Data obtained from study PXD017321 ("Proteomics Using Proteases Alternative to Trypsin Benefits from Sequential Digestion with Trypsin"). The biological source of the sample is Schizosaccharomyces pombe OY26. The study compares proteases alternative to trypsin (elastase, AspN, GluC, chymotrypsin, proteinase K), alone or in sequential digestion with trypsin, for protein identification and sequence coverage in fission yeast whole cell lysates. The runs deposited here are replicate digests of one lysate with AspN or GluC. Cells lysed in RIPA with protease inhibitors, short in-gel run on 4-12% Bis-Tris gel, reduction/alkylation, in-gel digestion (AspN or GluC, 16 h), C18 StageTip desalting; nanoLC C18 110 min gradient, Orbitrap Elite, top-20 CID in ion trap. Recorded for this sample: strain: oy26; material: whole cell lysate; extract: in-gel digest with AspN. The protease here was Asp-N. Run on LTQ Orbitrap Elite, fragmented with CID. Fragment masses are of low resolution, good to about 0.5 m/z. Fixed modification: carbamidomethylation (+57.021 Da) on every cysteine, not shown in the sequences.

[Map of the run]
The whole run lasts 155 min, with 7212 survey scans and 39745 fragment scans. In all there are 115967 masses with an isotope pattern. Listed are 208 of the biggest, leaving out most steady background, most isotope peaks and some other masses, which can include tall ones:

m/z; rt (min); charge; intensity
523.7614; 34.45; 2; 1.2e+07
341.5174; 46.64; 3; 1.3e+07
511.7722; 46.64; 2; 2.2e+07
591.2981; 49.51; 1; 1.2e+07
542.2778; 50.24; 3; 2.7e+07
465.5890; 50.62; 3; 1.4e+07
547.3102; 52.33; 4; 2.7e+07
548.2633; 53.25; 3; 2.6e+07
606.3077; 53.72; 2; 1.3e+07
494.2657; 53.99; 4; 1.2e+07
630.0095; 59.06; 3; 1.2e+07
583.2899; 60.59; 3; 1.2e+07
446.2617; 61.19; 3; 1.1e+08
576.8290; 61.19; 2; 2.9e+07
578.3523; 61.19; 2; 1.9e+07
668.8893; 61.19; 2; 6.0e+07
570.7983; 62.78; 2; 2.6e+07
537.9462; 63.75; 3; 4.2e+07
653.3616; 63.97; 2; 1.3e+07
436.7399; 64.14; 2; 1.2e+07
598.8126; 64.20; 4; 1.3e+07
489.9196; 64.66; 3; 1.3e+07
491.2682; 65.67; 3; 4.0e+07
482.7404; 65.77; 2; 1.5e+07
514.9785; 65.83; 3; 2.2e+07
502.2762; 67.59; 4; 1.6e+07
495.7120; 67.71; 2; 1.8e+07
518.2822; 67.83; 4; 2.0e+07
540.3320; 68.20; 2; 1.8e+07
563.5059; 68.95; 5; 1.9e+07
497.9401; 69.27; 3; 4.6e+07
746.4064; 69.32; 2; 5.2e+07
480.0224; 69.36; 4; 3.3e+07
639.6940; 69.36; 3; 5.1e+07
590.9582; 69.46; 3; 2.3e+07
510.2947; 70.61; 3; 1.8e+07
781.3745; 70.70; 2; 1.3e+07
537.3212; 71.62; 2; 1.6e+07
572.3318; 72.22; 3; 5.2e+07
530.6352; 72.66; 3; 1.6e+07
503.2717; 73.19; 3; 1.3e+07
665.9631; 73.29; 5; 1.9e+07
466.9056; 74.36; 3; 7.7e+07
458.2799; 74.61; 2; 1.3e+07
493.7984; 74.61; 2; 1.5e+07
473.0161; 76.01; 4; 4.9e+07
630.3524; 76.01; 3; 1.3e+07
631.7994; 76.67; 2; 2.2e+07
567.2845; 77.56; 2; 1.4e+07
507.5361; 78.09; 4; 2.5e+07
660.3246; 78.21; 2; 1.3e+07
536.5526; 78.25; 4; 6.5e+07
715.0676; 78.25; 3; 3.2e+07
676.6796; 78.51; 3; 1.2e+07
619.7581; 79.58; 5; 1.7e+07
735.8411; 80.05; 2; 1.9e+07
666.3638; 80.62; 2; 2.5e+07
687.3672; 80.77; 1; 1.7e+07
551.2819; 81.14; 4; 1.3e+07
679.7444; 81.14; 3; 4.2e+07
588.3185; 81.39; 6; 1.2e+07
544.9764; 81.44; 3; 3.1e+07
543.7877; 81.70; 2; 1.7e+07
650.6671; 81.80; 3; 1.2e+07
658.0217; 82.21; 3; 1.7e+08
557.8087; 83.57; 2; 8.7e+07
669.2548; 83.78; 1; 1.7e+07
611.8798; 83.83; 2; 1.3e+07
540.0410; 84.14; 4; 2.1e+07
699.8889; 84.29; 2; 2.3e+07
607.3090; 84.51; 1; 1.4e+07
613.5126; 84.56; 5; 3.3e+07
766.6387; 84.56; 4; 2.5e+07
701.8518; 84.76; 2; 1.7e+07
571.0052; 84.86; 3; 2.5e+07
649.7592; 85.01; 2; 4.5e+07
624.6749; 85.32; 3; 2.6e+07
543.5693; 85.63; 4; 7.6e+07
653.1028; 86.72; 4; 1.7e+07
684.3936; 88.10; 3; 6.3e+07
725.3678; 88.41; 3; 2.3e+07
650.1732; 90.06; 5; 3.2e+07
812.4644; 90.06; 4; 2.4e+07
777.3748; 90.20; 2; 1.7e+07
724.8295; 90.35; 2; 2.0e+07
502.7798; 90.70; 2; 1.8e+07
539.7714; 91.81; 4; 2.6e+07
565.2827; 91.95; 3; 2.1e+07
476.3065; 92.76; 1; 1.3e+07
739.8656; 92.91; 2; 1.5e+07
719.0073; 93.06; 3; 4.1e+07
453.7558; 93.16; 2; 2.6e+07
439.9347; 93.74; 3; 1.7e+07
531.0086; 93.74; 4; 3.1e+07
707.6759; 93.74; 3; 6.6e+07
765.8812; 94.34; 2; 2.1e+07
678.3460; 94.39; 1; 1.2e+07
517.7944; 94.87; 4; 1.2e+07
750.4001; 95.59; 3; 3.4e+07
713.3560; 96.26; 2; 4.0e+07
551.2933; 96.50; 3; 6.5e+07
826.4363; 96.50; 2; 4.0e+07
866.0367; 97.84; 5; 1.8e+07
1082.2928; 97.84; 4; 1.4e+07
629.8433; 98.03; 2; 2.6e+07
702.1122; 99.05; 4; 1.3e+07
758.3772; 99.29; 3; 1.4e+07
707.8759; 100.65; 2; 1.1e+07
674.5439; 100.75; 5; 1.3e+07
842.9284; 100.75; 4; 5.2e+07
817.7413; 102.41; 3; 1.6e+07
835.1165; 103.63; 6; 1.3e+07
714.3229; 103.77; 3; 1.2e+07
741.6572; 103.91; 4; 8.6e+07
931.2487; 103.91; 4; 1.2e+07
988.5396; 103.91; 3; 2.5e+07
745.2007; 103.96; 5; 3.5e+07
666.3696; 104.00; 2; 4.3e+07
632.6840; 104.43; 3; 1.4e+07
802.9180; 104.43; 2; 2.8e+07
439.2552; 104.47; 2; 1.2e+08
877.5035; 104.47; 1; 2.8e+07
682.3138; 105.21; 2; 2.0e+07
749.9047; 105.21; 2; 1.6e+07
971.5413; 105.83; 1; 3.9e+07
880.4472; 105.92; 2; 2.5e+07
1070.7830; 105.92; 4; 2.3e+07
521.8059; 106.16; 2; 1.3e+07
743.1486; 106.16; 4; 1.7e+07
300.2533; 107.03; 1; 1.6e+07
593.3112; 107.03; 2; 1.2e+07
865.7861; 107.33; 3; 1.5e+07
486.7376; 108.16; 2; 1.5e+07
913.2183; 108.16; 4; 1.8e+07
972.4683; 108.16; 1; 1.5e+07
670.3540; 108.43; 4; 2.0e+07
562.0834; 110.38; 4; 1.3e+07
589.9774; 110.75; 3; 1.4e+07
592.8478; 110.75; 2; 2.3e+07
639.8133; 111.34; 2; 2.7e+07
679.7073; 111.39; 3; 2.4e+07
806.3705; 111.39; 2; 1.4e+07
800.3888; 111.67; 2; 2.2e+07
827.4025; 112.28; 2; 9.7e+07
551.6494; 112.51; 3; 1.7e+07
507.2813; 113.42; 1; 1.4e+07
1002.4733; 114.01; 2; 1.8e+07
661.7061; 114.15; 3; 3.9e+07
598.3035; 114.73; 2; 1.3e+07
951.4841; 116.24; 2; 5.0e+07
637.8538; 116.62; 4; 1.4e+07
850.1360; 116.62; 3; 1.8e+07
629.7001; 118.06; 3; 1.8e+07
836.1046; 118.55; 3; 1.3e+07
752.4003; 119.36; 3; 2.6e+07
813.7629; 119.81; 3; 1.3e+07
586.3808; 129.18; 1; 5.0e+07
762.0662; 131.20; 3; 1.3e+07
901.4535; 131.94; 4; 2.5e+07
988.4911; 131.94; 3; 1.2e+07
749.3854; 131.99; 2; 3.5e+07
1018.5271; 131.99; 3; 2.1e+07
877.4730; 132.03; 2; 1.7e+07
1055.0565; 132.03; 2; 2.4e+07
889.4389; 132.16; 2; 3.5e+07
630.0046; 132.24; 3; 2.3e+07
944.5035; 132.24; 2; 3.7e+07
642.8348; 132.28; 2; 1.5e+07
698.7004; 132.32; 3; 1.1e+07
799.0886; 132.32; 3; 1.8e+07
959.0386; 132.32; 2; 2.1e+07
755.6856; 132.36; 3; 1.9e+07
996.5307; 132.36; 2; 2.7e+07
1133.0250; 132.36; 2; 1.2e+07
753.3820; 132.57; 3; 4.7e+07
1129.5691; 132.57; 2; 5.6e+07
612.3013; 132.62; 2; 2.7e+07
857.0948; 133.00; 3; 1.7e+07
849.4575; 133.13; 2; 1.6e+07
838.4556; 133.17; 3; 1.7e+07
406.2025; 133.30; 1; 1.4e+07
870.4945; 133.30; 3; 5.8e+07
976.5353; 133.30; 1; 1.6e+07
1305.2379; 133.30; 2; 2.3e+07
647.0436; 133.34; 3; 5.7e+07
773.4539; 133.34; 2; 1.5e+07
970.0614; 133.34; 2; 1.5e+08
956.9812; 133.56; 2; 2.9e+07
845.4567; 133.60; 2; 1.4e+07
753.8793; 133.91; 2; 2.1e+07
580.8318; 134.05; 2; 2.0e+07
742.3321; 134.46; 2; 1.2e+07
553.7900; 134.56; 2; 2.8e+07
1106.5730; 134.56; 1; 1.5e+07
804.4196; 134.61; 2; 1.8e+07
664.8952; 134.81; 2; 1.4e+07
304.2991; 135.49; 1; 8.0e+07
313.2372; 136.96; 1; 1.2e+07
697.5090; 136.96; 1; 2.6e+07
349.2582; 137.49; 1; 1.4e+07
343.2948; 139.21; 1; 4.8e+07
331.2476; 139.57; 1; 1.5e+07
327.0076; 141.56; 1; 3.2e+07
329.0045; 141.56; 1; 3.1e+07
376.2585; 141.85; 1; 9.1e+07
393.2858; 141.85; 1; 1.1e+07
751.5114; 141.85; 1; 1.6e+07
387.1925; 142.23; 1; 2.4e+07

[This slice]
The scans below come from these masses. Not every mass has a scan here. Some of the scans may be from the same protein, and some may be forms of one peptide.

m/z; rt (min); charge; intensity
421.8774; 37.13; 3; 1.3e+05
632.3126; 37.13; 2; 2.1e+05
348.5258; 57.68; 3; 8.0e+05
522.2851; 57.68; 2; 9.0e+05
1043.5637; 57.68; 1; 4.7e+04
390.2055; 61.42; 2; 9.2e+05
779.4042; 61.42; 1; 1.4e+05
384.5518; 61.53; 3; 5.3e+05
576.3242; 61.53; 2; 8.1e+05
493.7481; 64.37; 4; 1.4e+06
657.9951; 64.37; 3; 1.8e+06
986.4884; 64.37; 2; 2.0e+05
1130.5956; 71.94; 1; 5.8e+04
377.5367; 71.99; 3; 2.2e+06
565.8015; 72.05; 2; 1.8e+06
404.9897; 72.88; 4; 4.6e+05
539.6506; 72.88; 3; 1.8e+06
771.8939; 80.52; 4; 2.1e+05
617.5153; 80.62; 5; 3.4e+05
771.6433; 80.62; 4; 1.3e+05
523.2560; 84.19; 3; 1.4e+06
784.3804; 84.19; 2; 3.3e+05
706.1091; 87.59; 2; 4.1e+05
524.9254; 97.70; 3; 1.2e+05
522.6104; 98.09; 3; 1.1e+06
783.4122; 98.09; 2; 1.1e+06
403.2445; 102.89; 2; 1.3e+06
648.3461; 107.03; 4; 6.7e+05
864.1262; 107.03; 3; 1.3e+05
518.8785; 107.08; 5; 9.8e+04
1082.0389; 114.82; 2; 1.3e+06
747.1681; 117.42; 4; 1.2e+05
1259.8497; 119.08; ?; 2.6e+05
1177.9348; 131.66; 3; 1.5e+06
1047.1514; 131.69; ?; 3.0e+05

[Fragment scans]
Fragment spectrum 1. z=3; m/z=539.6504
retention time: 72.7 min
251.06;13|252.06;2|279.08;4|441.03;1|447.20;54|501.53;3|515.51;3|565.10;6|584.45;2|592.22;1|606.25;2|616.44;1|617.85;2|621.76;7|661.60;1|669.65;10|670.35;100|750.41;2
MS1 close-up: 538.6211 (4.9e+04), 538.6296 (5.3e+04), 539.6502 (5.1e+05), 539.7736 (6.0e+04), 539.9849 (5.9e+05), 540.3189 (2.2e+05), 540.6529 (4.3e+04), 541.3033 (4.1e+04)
Ions assigned: 515.51 y9++, 565.10 y10++ +V, 621.76 y11++ +I, 669.65 y12++ +P, 447.20 y12+++, 501.53 y13+++ +Y, 279.08 b2 +DY, 251.06 a2
Peptide: DYPIVGISKVERLK
Chance of being right: 90%

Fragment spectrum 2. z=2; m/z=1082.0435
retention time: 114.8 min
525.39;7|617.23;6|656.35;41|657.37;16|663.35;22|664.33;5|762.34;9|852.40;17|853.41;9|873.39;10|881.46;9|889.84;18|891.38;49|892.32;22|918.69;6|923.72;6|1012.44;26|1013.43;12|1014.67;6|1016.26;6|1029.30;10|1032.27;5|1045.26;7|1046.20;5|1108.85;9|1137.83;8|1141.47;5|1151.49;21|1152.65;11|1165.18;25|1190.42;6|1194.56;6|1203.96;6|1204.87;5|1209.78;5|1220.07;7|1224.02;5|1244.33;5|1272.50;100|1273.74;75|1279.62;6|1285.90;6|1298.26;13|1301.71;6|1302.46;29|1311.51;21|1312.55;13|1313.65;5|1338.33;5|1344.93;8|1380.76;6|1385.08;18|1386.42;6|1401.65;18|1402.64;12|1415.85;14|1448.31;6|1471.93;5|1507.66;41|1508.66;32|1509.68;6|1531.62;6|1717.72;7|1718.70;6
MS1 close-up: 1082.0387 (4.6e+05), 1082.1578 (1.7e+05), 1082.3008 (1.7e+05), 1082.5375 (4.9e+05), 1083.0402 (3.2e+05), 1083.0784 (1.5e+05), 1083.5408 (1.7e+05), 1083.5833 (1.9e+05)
Ions assigned: 656.35 y6, 852.40 y8 +PV, 1012.44 y9 +C, 1272.50 y11 +PY, 1401.65 y12 +E, 762.34 b6, 891.38 b7 +E, 1151.49 b9 +PY, 1311.51 b10 +C, 1507.66 b12 +PV, 1717.72 b14 +PI, 873.39 b7-H2O, 657.37 y6 isotope, 853.41 y8 isotope, 892.32 b7 isotope, 1013.43 y9 isotope, 1152.65 b9 isotope, 1312.55 b10 isotope, 1402.64 y12 isotope, 1508.66 b12 isotope, 1718.70 b14 isotope
Peptide: DIKYLEEPYCPVPIQGEI
Chance of being right: 90%

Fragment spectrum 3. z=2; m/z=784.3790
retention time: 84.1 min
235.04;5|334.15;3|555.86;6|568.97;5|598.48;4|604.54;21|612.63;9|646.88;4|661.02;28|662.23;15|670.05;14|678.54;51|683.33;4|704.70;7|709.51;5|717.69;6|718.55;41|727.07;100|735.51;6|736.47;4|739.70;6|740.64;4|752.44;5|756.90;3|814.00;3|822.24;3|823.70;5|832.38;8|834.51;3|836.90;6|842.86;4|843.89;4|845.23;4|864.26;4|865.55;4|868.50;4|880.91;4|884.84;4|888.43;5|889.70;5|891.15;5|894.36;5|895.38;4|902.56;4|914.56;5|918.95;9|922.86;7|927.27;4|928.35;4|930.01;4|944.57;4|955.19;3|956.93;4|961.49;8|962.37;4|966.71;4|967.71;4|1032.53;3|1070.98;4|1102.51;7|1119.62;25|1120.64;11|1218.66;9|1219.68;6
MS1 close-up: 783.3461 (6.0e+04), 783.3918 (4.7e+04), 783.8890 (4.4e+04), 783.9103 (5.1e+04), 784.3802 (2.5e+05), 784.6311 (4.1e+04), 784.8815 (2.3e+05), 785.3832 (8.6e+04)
Ions assigned: 604.54 y5, 832.38 y7 +EV, 961.49 y8 +E, 1032.53 y9 +A, 1119.62 y10 +S, 1218.66 y11 +V, 678.54 y12++ +H, 727.07 y13++ +P, 865.55 b8, 718.55 b13++, 944.57 y8-NH3, 1102.51 y10-NH3, 962.37 y8 isotope, 1120.64 y10 isotope, 1219.68 y11 isotope
Peptide: DPHVSAEEVMRALN
Chance of being right: 99%

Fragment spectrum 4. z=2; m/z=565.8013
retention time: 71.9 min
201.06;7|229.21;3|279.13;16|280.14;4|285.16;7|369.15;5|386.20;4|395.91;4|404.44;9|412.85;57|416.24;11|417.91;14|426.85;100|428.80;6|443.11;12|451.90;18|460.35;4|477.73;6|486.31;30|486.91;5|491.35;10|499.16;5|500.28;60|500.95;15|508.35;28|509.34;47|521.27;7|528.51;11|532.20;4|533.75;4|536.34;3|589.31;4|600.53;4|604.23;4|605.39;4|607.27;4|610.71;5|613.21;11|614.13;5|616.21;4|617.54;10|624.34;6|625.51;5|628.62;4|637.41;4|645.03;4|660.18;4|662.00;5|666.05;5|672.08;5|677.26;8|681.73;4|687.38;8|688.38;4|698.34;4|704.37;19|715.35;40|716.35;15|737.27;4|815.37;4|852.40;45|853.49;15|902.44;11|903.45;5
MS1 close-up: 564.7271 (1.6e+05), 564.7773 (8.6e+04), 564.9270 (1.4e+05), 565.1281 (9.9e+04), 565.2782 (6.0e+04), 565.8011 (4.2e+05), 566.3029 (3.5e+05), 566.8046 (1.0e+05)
Ions assigned: 279.13 y2 +FL, 416.24 y3 +H, 815.37 y7, 902.44 y8 +S, 451.90 y8++, 508.35 y9++ +L, 229.21 b2 +DL, 616.21 b6, 715.35 b7 +V, 852.40 b8 +H, 426.85 b8++, 500.28 b9++ +F, 698.34 b7-NH3, 201.06 a2, 687.38 a7, 716.35 b7 isotope, 853.49 b8 isotope, 903.45 y8 isotope
Peptide: DLSSRGVHFL
Chance of being right: 99%

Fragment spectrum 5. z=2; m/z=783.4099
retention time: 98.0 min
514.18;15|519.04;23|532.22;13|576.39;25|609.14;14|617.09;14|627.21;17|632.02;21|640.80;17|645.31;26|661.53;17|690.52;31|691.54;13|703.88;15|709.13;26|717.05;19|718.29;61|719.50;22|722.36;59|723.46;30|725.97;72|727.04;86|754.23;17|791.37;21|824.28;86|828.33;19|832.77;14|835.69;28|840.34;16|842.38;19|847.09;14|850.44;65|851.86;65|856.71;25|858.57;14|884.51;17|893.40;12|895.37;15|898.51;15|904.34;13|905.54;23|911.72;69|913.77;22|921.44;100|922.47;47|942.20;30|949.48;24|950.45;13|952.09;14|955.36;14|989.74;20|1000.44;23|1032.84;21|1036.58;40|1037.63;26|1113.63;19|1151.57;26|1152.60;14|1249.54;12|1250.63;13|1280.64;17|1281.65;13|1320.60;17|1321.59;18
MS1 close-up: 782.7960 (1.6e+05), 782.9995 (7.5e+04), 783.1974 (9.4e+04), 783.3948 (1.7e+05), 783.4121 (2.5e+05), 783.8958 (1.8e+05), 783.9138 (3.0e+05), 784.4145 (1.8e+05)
Ions assigned: 722.36 y6, 850.44 y7 +K, 949.48 y8 +V, 1036.58 y9 +S, 1151.57 y10 +D, 576.39 y10++, 1280.64 y11 +E, 640.80 y11++, 690.52 y12++ +V, 725.97 y13++ +A, 617.09 b6, 1000.44 b9 +VKR, 1113.63 b10 +L, 723.46 y6 isotope, 950.45 y8 isotope, 1037.63 y9 isotope, 1152.60 y10 isotope, 1281.65 y11 isotope
Peptide: DAVEDSVKRLGTYI
Chance of being right: 99%

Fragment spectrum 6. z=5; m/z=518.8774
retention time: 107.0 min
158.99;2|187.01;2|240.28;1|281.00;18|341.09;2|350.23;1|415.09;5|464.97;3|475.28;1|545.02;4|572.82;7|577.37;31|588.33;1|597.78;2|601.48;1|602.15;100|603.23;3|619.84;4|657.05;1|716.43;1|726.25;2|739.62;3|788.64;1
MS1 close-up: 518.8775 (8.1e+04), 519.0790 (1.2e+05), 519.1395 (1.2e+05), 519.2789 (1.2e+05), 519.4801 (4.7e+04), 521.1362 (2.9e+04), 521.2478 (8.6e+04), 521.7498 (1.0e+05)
Ions assigned: 464.97 y7++, 739.62 y12++, 415.09 b4
Peptide: DAVEDSVKRLGTYIDVLQIHRY
Chance of being right: 90%

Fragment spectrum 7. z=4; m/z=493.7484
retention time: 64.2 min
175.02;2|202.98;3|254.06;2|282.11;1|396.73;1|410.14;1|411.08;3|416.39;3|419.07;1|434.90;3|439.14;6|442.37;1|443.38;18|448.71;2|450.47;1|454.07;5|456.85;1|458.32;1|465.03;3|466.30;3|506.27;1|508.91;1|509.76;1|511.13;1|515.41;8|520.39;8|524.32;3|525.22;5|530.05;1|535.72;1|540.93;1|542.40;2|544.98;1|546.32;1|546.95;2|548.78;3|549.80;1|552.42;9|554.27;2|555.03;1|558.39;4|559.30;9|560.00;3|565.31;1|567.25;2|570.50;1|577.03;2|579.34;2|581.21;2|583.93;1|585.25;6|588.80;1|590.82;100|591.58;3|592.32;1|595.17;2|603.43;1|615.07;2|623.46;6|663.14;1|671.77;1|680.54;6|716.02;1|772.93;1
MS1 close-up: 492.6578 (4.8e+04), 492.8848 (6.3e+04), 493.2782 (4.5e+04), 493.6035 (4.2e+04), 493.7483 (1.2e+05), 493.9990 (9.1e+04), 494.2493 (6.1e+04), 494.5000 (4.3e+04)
Ions assigned: 416.39 y3 +HIF, 559.30 y9++, 623.46 y10++ +Q, 680.54 y11++ +N, 515.41 y13+++ +LA, 590.82 y15+++ +PE, 542.40 b5, 552.42 y14-H2O+++, 524.32 b5-H2O
Peptide: DSPELANQCGLSRKHIF
Chance of being right: 99%

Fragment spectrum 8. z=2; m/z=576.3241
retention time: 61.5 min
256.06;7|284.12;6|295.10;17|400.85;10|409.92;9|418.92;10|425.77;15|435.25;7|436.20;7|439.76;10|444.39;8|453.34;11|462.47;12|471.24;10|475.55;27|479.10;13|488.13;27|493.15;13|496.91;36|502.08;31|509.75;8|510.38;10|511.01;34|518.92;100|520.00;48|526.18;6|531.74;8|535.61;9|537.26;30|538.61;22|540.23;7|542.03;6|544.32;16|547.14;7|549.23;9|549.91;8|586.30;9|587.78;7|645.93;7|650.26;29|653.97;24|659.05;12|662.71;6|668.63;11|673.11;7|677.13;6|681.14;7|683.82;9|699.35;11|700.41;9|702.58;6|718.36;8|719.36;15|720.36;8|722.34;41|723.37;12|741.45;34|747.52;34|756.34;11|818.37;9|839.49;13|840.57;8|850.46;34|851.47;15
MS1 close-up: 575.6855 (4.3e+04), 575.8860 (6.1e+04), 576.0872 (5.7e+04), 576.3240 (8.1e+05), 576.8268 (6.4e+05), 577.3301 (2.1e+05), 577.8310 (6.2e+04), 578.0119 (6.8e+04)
Relative to scan 5, the neutral mass is about 414.17 Da lighter. The peaks in common include that scan's y6 and y7. Moved by the same mass, divided by the ion's charge: that scan's b9 to 586.30 (b5 here), b10 to 699.35 (b6 here), y13++ to 518.92 (y9++ here).
Ions assigned: 295.10 y2 +YI, 453.34 y4 +GT, 722.34 y6 +RL, 850.46 y7 +K, 425.77 y7++, 475.55 y8++ +V, 518.92 y9++ +S, 586.30 b5, 699.35 b6 +L, 756.34 b7 +G, 511.01 b9++ +TY, 435.25 y4-H2O, 284.12 b3-H2O, 839.49 b8-H2O, 723.37 y6 isotope, 840.57 b8-H2O isotope, 851.47 y7 isotope
Peptide: DSVKRLGTYI
Chance of being right: 99%

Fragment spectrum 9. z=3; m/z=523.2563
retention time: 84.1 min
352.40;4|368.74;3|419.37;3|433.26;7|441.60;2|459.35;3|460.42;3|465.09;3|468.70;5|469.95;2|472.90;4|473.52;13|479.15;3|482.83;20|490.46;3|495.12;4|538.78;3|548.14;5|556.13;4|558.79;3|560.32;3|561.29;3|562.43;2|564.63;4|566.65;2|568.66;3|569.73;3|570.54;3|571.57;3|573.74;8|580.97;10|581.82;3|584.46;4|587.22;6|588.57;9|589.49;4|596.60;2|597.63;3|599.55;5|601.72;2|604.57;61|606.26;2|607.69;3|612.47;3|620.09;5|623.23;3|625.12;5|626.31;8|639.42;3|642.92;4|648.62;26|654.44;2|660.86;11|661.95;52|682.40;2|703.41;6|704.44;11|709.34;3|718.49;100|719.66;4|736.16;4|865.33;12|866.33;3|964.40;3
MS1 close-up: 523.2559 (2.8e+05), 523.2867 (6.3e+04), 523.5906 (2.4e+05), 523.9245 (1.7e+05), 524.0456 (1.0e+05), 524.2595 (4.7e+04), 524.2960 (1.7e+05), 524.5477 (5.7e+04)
Same neutral mass as scan 3, at another charge and at about the same time. The peaks in common include that scan's b8, b13++ and y5.
Ions assigned: 604.57 y5, 703.41 y6 +V, 865.33 b8, 964.40 b9 +V, 482.83 b9++, 661.95 b12++ +MRA, 718.49 b13++ +L, 866.33 b8 isotope
Peptide: DPHVSAEEVMRALN
Chance of being right: 99%

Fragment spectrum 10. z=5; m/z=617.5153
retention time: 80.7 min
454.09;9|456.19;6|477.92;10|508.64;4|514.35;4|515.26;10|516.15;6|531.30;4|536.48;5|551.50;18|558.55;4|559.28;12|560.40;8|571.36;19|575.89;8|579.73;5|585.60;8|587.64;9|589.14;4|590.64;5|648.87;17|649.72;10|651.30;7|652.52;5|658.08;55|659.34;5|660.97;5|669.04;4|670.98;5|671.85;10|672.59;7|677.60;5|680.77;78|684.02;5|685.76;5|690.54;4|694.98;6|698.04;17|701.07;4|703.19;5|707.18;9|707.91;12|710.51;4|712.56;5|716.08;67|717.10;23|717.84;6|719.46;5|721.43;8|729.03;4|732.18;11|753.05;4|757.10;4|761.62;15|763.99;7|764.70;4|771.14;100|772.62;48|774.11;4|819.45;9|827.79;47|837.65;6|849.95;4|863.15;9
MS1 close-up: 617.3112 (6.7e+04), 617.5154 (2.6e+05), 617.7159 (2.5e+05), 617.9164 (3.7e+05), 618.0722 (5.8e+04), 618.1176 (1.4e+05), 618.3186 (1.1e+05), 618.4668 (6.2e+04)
Ions assigned: 716.08 y12++, 772.62 y13++ +L, 559.28 b5, 771.14 b14++, 827.79 b15++ +L, 863.15 b16++ +A, 575.89 b16+++, 658.08 b12++ or y17+++
Peptide: DLSSRGVHFLDSPELANQCGLSRKHIF
Chance of being right: 90%

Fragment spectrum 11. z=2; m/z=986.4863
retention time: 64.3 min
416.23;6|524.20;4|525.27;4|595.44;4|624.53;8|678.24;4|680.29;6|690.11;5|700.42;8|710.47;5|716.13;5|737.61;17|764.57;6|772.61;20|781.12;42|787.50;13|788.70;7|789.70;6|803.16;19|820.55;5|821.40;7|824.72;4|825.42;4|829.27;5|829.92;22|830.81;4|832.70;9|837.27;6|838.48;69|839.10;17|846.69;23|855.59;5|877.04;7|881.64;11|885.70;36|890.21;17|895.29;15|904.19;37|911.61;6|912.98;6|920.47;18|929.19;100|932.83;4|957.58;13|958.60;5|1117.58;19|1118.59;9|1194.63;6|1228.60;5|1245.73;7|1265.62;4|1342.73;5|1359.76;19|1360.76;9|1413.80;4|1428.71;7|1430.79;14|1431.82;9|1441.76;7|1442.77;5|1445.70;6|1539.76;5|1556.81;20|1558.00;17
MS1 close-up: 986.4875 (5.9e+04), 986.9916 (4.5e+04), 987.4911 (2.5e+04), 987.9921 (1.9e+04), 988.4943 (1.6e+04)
Ions assigned: 416.23 y3 +HIF, 700.42 y5 +RK, 787.50 y6 +S, 957.58 y8 +GL, 1117.58 y9 +C, 1245.73 y10 +Q, 1359.76 y11 +N, 680.29 y11++, 1430.79 y12 +A, 716.13 y12++, 772.61 y13++ +L, 885.70 y15++ +PE, 929.19 y16++ +S, 1428.71 b13, 1556.81 b14 +K, 904.19 b16++ +HI, 1228.60 y10-NH3, 1342.73 y11-NH3, 1413.80 y12-NH3, 524.20 b5-H2O, 525.27 b5-NH3, 595.44 b6-H2O, 710.47 b7-NH3, 1539.76 b14-NH3, 838.48 b8-NH3 or b15-H2O++, 958.60 y8 isotope, 1118.59 y9 isotope, 1360.76 y11 isotope, 1431.82 y12 isotope, 1558.00 b14 isotope
Peptide: DSPELANQCGLSRKHIF
Chance of being right: 99%

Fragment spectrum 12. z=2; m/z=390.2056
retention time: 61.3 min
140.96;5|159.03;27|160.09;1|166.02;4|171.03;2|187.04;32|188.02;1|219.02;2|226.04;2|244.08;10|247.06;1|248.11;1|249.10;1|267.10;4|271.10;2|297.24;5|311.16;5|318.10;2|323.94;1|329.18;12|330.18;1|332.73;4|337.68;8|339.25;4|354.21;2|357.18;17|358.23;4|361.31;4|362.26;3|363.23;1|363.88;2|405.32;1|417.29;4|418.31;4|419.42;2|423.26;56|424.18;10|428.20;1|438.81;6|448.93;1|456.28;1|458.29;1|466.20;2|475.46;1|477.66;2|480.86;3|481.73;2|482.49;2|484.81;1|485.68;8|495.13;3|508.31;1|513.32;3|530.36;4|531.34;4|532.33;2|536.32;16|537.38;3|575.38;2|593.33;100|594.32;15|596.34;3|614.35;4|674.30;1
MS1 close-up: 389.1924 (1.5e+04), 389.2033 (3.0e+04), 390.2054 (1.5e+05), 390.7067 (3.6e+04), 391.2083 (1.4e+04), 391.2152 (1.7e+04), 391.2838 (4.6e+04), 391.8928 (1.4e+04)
Ions assigned: 166.02 y1 +F, 267.10 y2 +T, 423.26 y3 +R, 536.32 y4 +I, 593.33 y5 +G, 297.24 y5++, 332.73 y6++ +A, 187.04 b2 +DA, 244.08 b3 +G, 357.18 b4 +I, 513.32 b5 +R, 614.35 b6 +T, 339.25 b4-H2O, 596.34 b6-H2O, 159.03 a2, 329.18 a4, 358.23 b4 isotope, 424.18 y3 isotope, 537.38 y4 isotope, 594.32 y5 isotope
Peptide: DAGIRTF
Chance of being right: 99%

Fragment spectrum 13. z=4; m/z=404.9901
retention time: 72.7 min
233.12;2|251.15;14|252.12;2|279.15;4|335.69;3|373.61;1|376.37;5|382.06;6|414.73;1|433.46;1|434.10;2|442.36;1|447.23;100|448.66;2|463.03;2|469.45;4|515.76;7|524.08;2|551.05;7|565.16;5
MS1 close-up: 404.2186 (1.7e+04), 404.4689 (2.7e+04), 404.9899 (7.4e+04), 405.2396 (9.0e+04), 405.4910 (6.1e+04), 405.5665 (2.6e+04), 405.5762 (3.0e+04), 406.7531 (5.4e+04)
The same neutral mass as scan 1, in a different charge state and at about the same time. Shared peaks include scan 1's b2, y10++ and y12+++.
Ions assigned: 565.16 y10++, 447.23 y12+++ +PI, 279.15 b2 +DY, 251.15 a2
Peptide: DYPIVGISKVERLK
Chance of being right: 90%

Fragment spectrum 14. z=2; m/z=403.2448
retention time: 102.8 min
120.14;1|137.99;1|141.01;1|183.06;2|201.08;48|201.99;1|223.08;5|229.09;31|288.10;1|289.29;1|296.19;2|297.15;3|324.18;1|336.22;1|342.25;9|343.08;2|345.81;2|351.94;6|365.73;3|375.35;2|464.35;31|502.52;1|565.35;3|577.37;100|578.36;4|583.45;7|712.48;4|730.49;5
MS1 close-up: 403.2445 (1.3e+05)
Ions assigned: 223.08 y2 +FG, 336.22 y3 +I, 464.35 y4 +K, 577.37 y5 +I, 229.09 b2 +DL, 342.25 b3 +I, 583.45 b5 +KI, 730.49 b6 +F, 365.73 b6++, 324.18 b3-H2O, 565.35 b5-H2O, 712.48 b6-H2O, 201.08 a2, 120.14 F immonium, 578.36 y5 isotope
Peptide: DLIKIFG
Chance of being right: 99%

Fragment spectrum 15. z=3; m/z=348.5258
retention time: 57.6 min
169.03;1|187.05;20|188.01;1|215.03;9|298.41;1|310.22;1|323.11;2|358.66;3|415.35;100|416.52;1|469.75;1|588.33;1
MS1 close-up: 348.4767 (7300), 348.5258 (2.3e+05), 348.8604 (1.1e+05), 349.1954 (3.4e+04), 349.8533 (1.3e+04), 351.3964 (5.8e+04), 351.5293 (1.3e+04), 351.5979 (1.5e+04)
Ions assigned: 588.33 y4, 358.66 y5++ +Q, 415.35 y6++ +L, 215.03 b2 +DV, 187.05 a2
Peptide: DVLQIHRY
Chance of being right: 90%

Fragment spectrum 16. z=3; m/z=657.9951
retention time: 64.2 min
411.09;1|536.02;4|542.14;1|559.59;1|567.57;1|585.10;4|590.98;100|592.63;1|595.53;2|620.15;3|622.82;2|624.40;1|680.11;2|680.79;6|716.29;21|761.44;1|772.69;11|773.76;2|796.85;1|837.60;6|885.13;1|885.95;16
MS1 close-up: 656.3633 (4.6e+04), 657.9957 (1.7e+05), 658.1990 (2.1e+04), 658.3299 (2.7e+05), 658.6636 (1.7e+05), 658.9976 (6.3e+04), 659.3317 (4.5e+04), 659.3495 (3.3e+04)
Same neutral mass as scan 11, in a different charge state and at about the same time. Recurring here: that scan's y11++, y12++, y13++ and y15++.
Ions assigned: 680.79 y11++, 716.29 y12++ +A, 772.69 y13++ +L, 885.95 y15++ +PE, 590.98 y15+++
Peptide: DSPELANQCGLSRKHIF
Chance of being right: 90%

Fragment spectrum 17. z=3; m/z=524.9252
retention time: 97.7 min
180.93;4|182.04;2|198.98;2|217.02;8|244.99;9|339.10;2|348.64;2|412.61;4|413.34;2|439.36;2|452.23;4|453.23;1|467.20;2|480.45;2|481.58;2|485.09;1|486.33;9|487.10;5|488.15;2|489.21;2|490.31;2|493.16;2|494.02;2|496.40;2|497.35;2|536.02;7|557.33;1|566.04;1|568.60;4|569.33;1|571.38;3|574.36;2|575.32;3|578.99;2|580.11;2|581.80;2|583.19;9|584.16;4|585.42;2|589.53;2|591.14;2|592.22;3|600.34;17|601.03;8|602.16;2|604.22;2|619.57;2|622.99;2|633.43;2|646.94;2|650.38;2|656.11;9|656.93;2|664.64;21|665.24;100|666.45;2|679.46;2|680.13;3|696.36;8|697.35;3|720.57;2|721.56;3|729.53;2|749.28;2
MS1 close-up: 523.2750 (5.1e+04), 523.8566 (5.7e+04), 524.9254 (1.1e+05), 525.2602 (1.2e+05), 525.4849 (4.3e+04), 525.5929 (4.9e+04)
Ions assigned: 452.23 y4, 583.19 y5 +M, 696.36 y6 +I, 412.61 y7++ +K, 486.33 y8++ +F, 600.34 y10++ +EV, 665.24 y11++ +E, 729.53 y12++ +E, 244.99 b2 +DE, 217.02 a2, 656.11 y11-H2O++ or y11-NH3++, 453.23 y4 isotope, 697.35 y6 isotope
Peptide: DEEEVFKIMKAAY
Chance of being right: 98%

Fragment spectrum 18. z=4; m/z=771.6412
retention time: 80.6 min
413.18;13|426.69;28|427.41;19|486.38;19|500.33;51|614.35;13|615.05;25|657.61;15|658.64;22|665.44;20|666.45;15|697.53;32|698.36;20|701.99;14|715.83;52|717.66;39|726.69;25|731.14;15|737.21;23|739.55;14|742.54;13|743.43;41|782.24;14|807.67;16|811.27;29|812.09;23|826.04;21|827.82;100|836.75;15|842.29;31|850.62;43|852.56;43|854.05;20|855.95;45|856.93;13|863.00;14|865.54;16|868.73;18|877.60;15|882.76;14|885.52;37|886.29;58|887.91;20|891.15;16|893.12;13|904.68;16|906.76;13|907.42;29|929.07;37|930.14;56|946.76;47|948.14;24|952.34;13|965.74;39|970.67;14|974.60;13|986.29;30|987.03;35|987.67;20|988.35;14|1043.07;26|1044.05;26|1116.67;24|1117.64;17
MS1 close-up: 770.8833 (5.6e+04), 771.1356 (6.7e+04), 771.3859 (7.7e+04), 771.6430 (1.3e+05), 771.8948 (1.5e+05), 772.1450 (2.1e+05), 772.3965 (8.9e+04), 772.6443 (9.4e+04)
Same neutral mass as scan 10, at another charge and at about the same time. Shared peaks include that scan's b15++, b16++ and y12++.
Ions assigned: 715.83 y12++, 885.52 y15++ +PEL, 929.07 y16++ +S, 986.29 y17++ +D, 1043.07 y18++ +L, 1116.67 y19++ +F, 852.56 b8, 426.69 b8++, 500.33 b9++ +F, 827.82 b15++, 863.00 b16++ +A
Peptide: DLSSRGVHFLDSPELANQCGLSRKHIF
Chance of being right: 90%

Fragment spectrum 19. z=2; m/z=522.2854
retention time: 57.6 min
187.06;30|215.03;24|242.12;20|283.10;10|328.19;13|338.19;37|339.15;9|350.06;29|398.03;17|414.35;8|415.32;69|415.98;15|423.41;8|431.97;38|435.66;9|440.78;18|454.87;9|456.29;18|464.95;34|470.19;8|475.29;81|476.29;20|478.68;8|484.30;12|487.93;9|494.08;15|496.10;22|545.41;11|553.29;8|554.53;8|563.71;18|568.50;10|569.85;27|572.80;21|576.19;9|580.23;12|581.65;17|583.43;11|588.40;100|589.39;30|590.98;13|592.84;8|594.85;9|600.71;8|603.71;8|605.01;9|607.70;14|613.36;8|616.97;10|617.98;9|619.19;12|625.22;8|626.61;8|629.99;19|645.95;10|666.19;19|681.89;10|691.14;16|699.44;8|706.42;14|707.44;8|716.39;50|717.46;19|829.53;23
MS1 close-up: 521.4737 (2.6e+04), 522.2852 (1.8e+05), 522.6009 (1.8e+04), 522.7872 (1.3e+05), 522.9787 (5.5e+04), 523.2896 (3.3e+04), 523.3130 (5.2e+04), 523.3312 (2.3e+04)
Same neutral mass as scan 15, at another charge and at about the same time. Shared peaks include scan 15's b2, y4 and y6++.
Ions assigned: 338.19 y2 +RY, 475.29 y3 +H, 588.40 y4 +I, 716.39 y5 +Q, 829.53 y6 +L, 415.32 y6++, 464.95 y7++ +V, 215.03 b2 +DV, 328.19 b3 +L, 456.29 b4 +Q, 706.42 b6 +IH, 431.97 b7++ +R, 699.44 y5-NH3, 187.06 a2, 476.29 y3 isotope, 589.39 y4 isotope, 707.44 b6 isotope, 717.46 y5 isotope
Peptide: DVLQIHRY
Chance of being right: 99%

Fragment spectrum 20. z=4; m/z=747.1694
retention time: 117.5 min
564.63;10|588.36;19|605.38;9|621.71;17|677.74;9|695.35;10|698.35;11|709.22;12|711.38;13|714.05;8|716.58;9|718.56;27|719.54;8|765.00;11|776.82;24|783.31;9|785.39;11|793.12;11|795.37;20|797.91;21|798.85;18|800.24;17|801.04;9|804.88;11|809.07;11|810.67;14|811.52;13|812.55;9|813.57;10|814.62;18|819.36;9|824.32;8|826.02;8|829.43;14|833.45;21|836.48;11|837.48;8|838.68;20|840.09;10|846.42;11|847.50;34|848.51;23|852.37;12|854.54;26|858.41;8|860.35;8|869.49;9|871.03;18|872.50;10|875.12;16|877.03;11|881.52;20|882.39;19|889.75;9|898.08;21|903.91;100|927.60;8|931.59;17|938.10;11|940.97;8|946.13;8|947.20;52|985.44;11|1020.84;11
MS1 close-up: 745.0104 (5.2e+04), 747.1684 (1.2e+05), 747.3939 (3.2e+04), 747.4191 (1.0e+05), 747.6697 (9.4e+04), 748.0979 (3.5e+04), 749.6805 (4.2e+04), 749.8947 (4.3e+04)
Ions assigned: 605.38 y5, 718.56 y6 +L, 847.50 y7 +E, 588.36 b5, 1020.84 b19++, 947.20 b26+++, 800.24 b14++ or y22+++, 719.54 y6 isotope, 848.51 y7 isotope
Peptide: DYPIVGISKVERLKDALAAVELKLSEE
Chance of being right: 95%

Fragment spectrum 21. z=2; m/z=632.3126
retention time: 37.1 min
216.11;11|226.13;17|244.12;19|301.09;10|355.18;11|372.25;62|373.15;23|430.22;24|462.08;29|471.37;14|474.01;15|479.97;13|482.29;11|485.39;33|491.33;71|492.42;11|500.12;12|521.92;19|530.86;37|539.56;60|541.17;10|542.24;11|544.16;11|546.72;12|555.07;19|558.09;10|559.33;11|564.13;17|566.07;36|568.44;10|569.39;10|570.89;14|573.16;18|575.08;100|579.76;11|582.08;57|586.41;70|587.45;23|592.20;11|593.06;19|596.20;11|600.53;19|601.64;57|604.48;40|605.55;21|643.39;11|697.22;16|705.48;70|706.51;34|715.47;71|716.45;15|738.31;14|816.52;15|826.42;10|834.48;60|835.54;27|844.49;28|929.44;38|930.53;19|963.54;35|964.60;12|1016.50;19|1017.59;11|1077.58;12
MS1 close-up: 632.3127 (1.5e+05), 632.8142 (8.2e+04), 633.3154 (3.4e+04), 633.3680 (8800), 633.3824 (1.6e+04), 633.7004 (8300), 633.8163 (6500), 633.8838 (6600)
Ions assigned: 491.33 y4, 604.48 y5 +I, 705.48 y6 +T, 834.48 y7 +E, 963.54 y8 +E, 482.29 y8++, 1077.58 y9 +N, 539.56 y9++, 575.08 y10++ +A, 301.09 b3 +DAN, 430.22 b4 +E, 559.33 b5 +E, 929.44 b8 +TIR, 1016.50 b9 +S, 816.52 y7-H2O, 541.17 b5-H2O, 542.24 b5-NH3, 492.42 y4 isotope, 605.55 y5 isotope, 706.51 y6 isotope, 835.54 y7 isotope, 930.53 b8 isotope, 964.60 y8 isotope, 1017.59 b9 isotope
Peptide: DANEETIRSKT
Chance of being right: 99%

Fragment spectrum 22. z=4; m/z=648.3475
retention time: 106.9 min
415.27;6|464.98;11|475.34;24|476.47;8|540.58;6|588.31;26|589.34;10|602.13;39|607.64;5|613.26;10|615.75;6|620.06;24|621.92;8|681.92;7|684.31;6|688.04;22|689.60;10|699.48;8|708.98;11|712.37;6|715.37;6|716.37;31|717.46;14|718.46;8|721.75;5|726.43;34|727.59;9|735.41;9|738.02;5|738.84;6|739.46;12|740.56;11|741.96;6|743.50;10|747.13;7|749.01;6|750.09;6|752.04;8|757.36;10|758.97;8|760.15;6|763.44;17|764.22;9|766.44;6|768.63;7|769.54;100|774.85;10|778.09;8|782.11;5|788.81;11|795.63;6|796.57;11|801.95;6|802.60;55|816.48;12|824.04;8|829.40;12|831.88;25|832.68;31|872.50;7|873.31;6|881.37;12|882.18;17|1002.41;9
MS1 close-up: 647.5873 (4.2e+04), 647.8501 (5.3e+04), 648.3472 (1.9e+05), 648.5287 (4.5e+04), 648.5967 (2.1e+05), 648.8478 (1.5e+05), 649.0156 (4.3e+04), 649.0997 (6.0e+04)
Compared with scan 19, this peptide measures about 1546.80 Da heavier. Recurring here: scan 19's y3, y4, y6 and y7++.
Ions assigned: 475.34 y3 +HRY, 588.31 y4 +I, 829.40 y6 +LQ, 464.98 y7++ +V, 739.46 y12++, 688.04 y17+++, 726.43 y18+++ +D, 769.54 y19+++ +E, 774.85 b14++, 831.88 b15++ +D, 881.37 b16++ +V, 1002.41 b18++ +LQ, 752.04 b20+++ +IH, 708.98 b13-H2O++, 716.37 y5 or b7, 476.47 y3 isotope, 589.34 y4 isotope
Peptide: DAVEDSVKRLGTYIDVLQIHRY
Chance of being right: 99%

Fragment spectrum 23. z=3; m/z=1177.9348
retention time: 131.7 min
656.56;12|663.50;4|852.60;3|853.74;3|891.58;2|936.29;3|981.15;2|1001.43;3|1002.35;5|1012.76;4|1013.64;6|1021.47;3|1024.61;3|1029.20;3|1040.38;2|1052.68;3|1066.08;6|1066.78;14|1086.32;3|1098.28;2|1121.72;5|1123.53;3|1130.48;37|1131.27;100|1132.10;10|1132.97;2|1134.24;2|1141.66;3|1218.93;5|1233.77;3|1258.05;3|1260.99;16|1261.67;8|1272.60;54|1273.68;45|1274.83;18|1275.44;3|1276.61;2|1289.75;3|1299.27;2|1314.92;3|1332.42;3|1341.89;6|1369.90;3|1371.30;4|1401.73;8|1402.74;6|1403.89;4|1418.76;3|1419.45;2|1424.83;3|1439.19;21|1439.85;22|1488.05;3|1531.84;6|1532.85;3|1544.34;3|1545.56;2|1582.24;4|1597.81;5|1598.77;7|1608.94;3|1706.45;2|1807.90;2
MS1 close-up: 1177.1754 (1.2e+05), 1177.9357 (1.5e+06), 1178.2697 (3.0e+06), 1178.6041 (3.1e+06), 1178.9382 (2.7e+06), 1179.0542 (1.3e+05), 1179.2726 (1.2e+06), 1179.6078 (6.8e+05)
Against scan 2, the neutral mass is about 1368.71 Da heavier. The peaks in common include scan 2's y6, y8, y11 and y12.
Ions assigned: 656.56 y6, 852.60 y8 +PV, 1272.60 y11 +PYC, 1401.73 y12 +E, 1369.90 b13, 1597.81 b15 +DI, 1066.08 b19++, 1130.48 b20++ +E, 1260.99 b22++ +PY, 1439.19 b25++ +CPV, 1273.68 y11 isotope, 1402.74 y12 isotope
Peptide: DALAAVELKLSEEDIKYLEEPYCPVPIQGEI
Chance of being right: 90%

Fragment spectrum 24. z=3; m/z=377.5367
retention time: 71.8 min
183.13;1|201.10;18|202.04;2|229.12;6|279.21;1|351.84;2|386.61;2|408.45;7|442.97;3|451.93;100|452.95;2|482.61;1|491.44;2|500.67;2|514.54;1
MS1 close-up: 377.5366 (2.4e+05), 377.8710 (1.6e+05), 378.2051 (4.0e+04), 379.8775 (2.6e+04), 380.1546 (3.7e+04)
Ions assigned: 408.45 y7++, 451.93 y8++ +S, 229.12 b2 +DL, 442.97 y8-H2O++, 201.10 a2
Peptide: DLSSRGVHFL
Chance of being right: 90%

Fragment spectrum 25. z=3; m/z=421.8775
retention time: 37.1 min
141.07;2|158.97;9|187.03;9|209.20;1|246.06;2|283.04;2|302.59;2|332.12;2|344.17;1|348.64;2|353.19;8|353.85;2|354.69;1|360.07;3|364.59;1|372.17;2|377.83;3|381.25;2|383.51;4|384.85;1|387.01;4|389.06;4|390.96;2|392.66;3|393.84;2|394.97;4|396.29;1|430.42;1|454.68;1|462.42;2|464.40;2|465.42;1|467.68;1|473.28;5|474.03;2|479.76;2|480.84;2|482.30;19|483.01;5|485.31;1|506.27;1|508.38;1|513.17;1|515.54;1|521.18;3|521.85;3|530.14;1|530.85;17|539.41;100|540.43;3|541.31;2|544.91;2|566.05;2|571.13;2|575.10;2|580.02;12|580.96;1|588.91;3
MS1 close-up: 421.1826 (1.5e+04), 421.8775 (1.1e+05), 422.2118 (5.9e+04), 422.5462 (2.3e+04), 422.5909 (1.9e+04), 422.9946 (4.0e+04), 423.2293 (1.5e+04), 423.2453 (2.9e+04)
Ions assigned: 353.19 y6++, 482.30 y8++ +EE, 539.41 y9++ +N, 187.03 b2 +DA, 158.97 a2
Peptide: DANEETIRSKT
Chance of being right: 99%

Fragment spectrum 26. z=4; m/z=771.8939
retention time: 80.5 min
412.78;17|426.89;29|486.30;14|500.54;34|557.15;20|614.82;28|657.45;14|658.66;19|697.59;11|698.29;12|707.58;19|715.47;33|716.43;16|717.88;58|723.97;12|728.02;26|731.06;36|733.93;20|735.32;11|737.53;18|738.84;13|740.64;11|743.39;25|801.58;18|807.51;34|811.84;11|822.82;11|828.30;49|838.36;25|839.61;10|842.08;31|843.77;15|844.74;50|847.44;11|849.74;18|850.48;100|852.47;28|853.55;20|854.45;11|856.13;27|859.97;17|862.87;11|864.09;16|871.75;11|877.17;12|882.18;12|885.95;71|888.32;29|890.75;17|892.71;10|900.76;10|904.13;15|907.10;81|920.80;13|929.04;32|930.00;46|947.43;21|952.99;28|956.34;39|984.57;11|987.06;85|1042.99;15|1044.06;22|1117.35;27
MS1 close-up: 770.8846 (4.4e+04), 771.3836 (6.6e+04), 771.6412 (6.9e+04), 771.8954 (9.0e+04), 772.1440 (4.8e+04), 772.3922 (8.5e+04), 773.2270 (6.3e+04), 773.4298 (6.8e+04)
Ions assigned: 900.76 y7, 885.95 y15++, 929.04 y16++ +S, 1042.99 y18++ +LD, 715.47 b7, 852.47 b8 +H, 426.89 b8++, 500.54 b9++ +F, 862.87 b16++, 716.43 b7 isotope, 853.55 b8 isotope
Peptide: DLSSRGVHFLDSPELANQCGLSRKHIF via the M+1 peak
Chance of being right: 75%
Competing matches: DLSSRGVHFLDSPELAN(deam)QCGLSRKHIF - 10%

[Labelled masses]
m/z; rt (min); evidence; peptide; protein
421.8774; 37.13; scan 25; DANEETIRSKT; SPAC977.14c (or a close relative)
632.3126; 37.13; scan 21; DANEETIRSKT; SPAC977.14c (or a close relative)
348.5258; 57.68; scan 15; DVLQIHRY; SPAC977.14c (or a close relative)
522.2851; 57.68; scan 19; DVLQIHRY; SPAC977.14c (or a close relative)
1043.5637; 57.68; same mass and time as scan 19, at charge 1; DVLQIHRY; SPAC977.14c (or a close relative)
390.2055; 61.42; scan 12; DAGIRTF; SPAC977.14c (or a close relative)
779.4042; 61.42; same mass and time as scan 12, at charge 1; DAGIRTF; SPAC977.14c (or a close relative)
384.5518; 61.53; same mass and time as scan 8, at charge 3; DSVKRLGTYI; SPAC977.14c (or a close relative)
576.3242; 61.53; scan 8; DSVKRLGTYI; SPAC977.14c (or a close relative)
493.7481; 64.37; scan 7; DSPELANQCGLSRKHIF; SPAC977.14c (or a close relative)
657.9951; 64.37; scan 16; DSPELANQCGLSRKHIF; SPAC977.14c (or a close relative)
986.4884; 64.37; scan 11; DSPELANQCGLSRKHIF; SPAC977.14c (or a close relative)
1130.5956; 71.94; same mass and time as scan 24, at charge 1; DLSSRGVHFL; SPAC977.14c
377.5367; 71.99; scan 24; DLSSRGVHFL; SPAC977.14c
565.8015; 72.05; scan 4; DLSSRGVHFL; SPAC977.14c
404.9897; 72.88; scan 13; DYPIVGISKVERLK; SPAC977.14c
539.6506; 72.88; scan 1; DYPIVGISKVERLK; SPAC977.14c
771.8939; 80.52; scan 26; DLSSRGVHFLDSPELANQCGLSRKHIF via the M+1 peak (uncertain); SPAC977.14c
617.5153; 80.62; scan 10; DLSSRGVHFLDSPELANQCGLSRKHIF; SPAC977.14c
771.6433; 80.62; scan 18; DLSSRGVHFLDSPELANQCGLSRKHIF; SPAC977.14c
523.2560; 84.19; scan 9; DPHVSAEEVMRALN; SPAC977.14c (or a close relative)
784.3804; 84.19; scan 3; DPHVSAEEVMRALN; SPAC977.14c (or a close relative)
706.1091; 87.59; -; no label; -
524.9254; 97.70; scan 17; DEEEVFKIMKAAY; SPAC977.14c
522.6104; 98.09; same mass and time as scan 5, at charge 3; DAVEDSVKRLGTYI; SPAC977.14c
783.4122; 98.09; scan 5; DAVEDSVKRLGTYI; SPAC977.14c
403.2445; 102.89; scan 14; DLIKIFG; SPAC977.14c
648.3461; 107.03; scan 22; DAVEDSVKRLGTYIDVLQIHRY; SPAC977.14c
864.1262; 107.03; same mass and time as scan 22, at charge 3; DAVEDSVKRLGTYIDVLQIHRY; SPAC977.14c
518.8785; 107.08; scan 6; DAVEDSVKRLGTYIDVLQIHRY; SPAC977.14c
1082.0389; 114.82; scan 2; DIKYLEEPYCPVPIQGEI; SPAC977.14c (or a close relative)
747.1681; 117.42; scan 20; DYPIVGISKVERLKDALAAVELKLSEE; SPAC977.14c
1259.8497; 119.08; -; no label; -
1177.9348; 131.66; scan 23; DALAAVELKLSEEDIKYLEEPYCPVPIQGEI; SPAC977.14c
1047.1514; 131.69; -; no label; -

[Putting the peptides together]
- Scans 1, 2, 3, 4, 5, 6, 7, 8, 9, 10, 11, 12, 13, 14, 15, 16, 17, 18, 19, 20, 21, 22, 23, 24, 25 and 26: 16 peptides of Putative aryl-alcohol dehydrogenase C977.14c (SPAC977.14c, Q9P7U2). These scans cover residues 42-61, 103-172, 253-263 and 307-351 of its 351 residues. 7 of the peptides could also come from a close relative.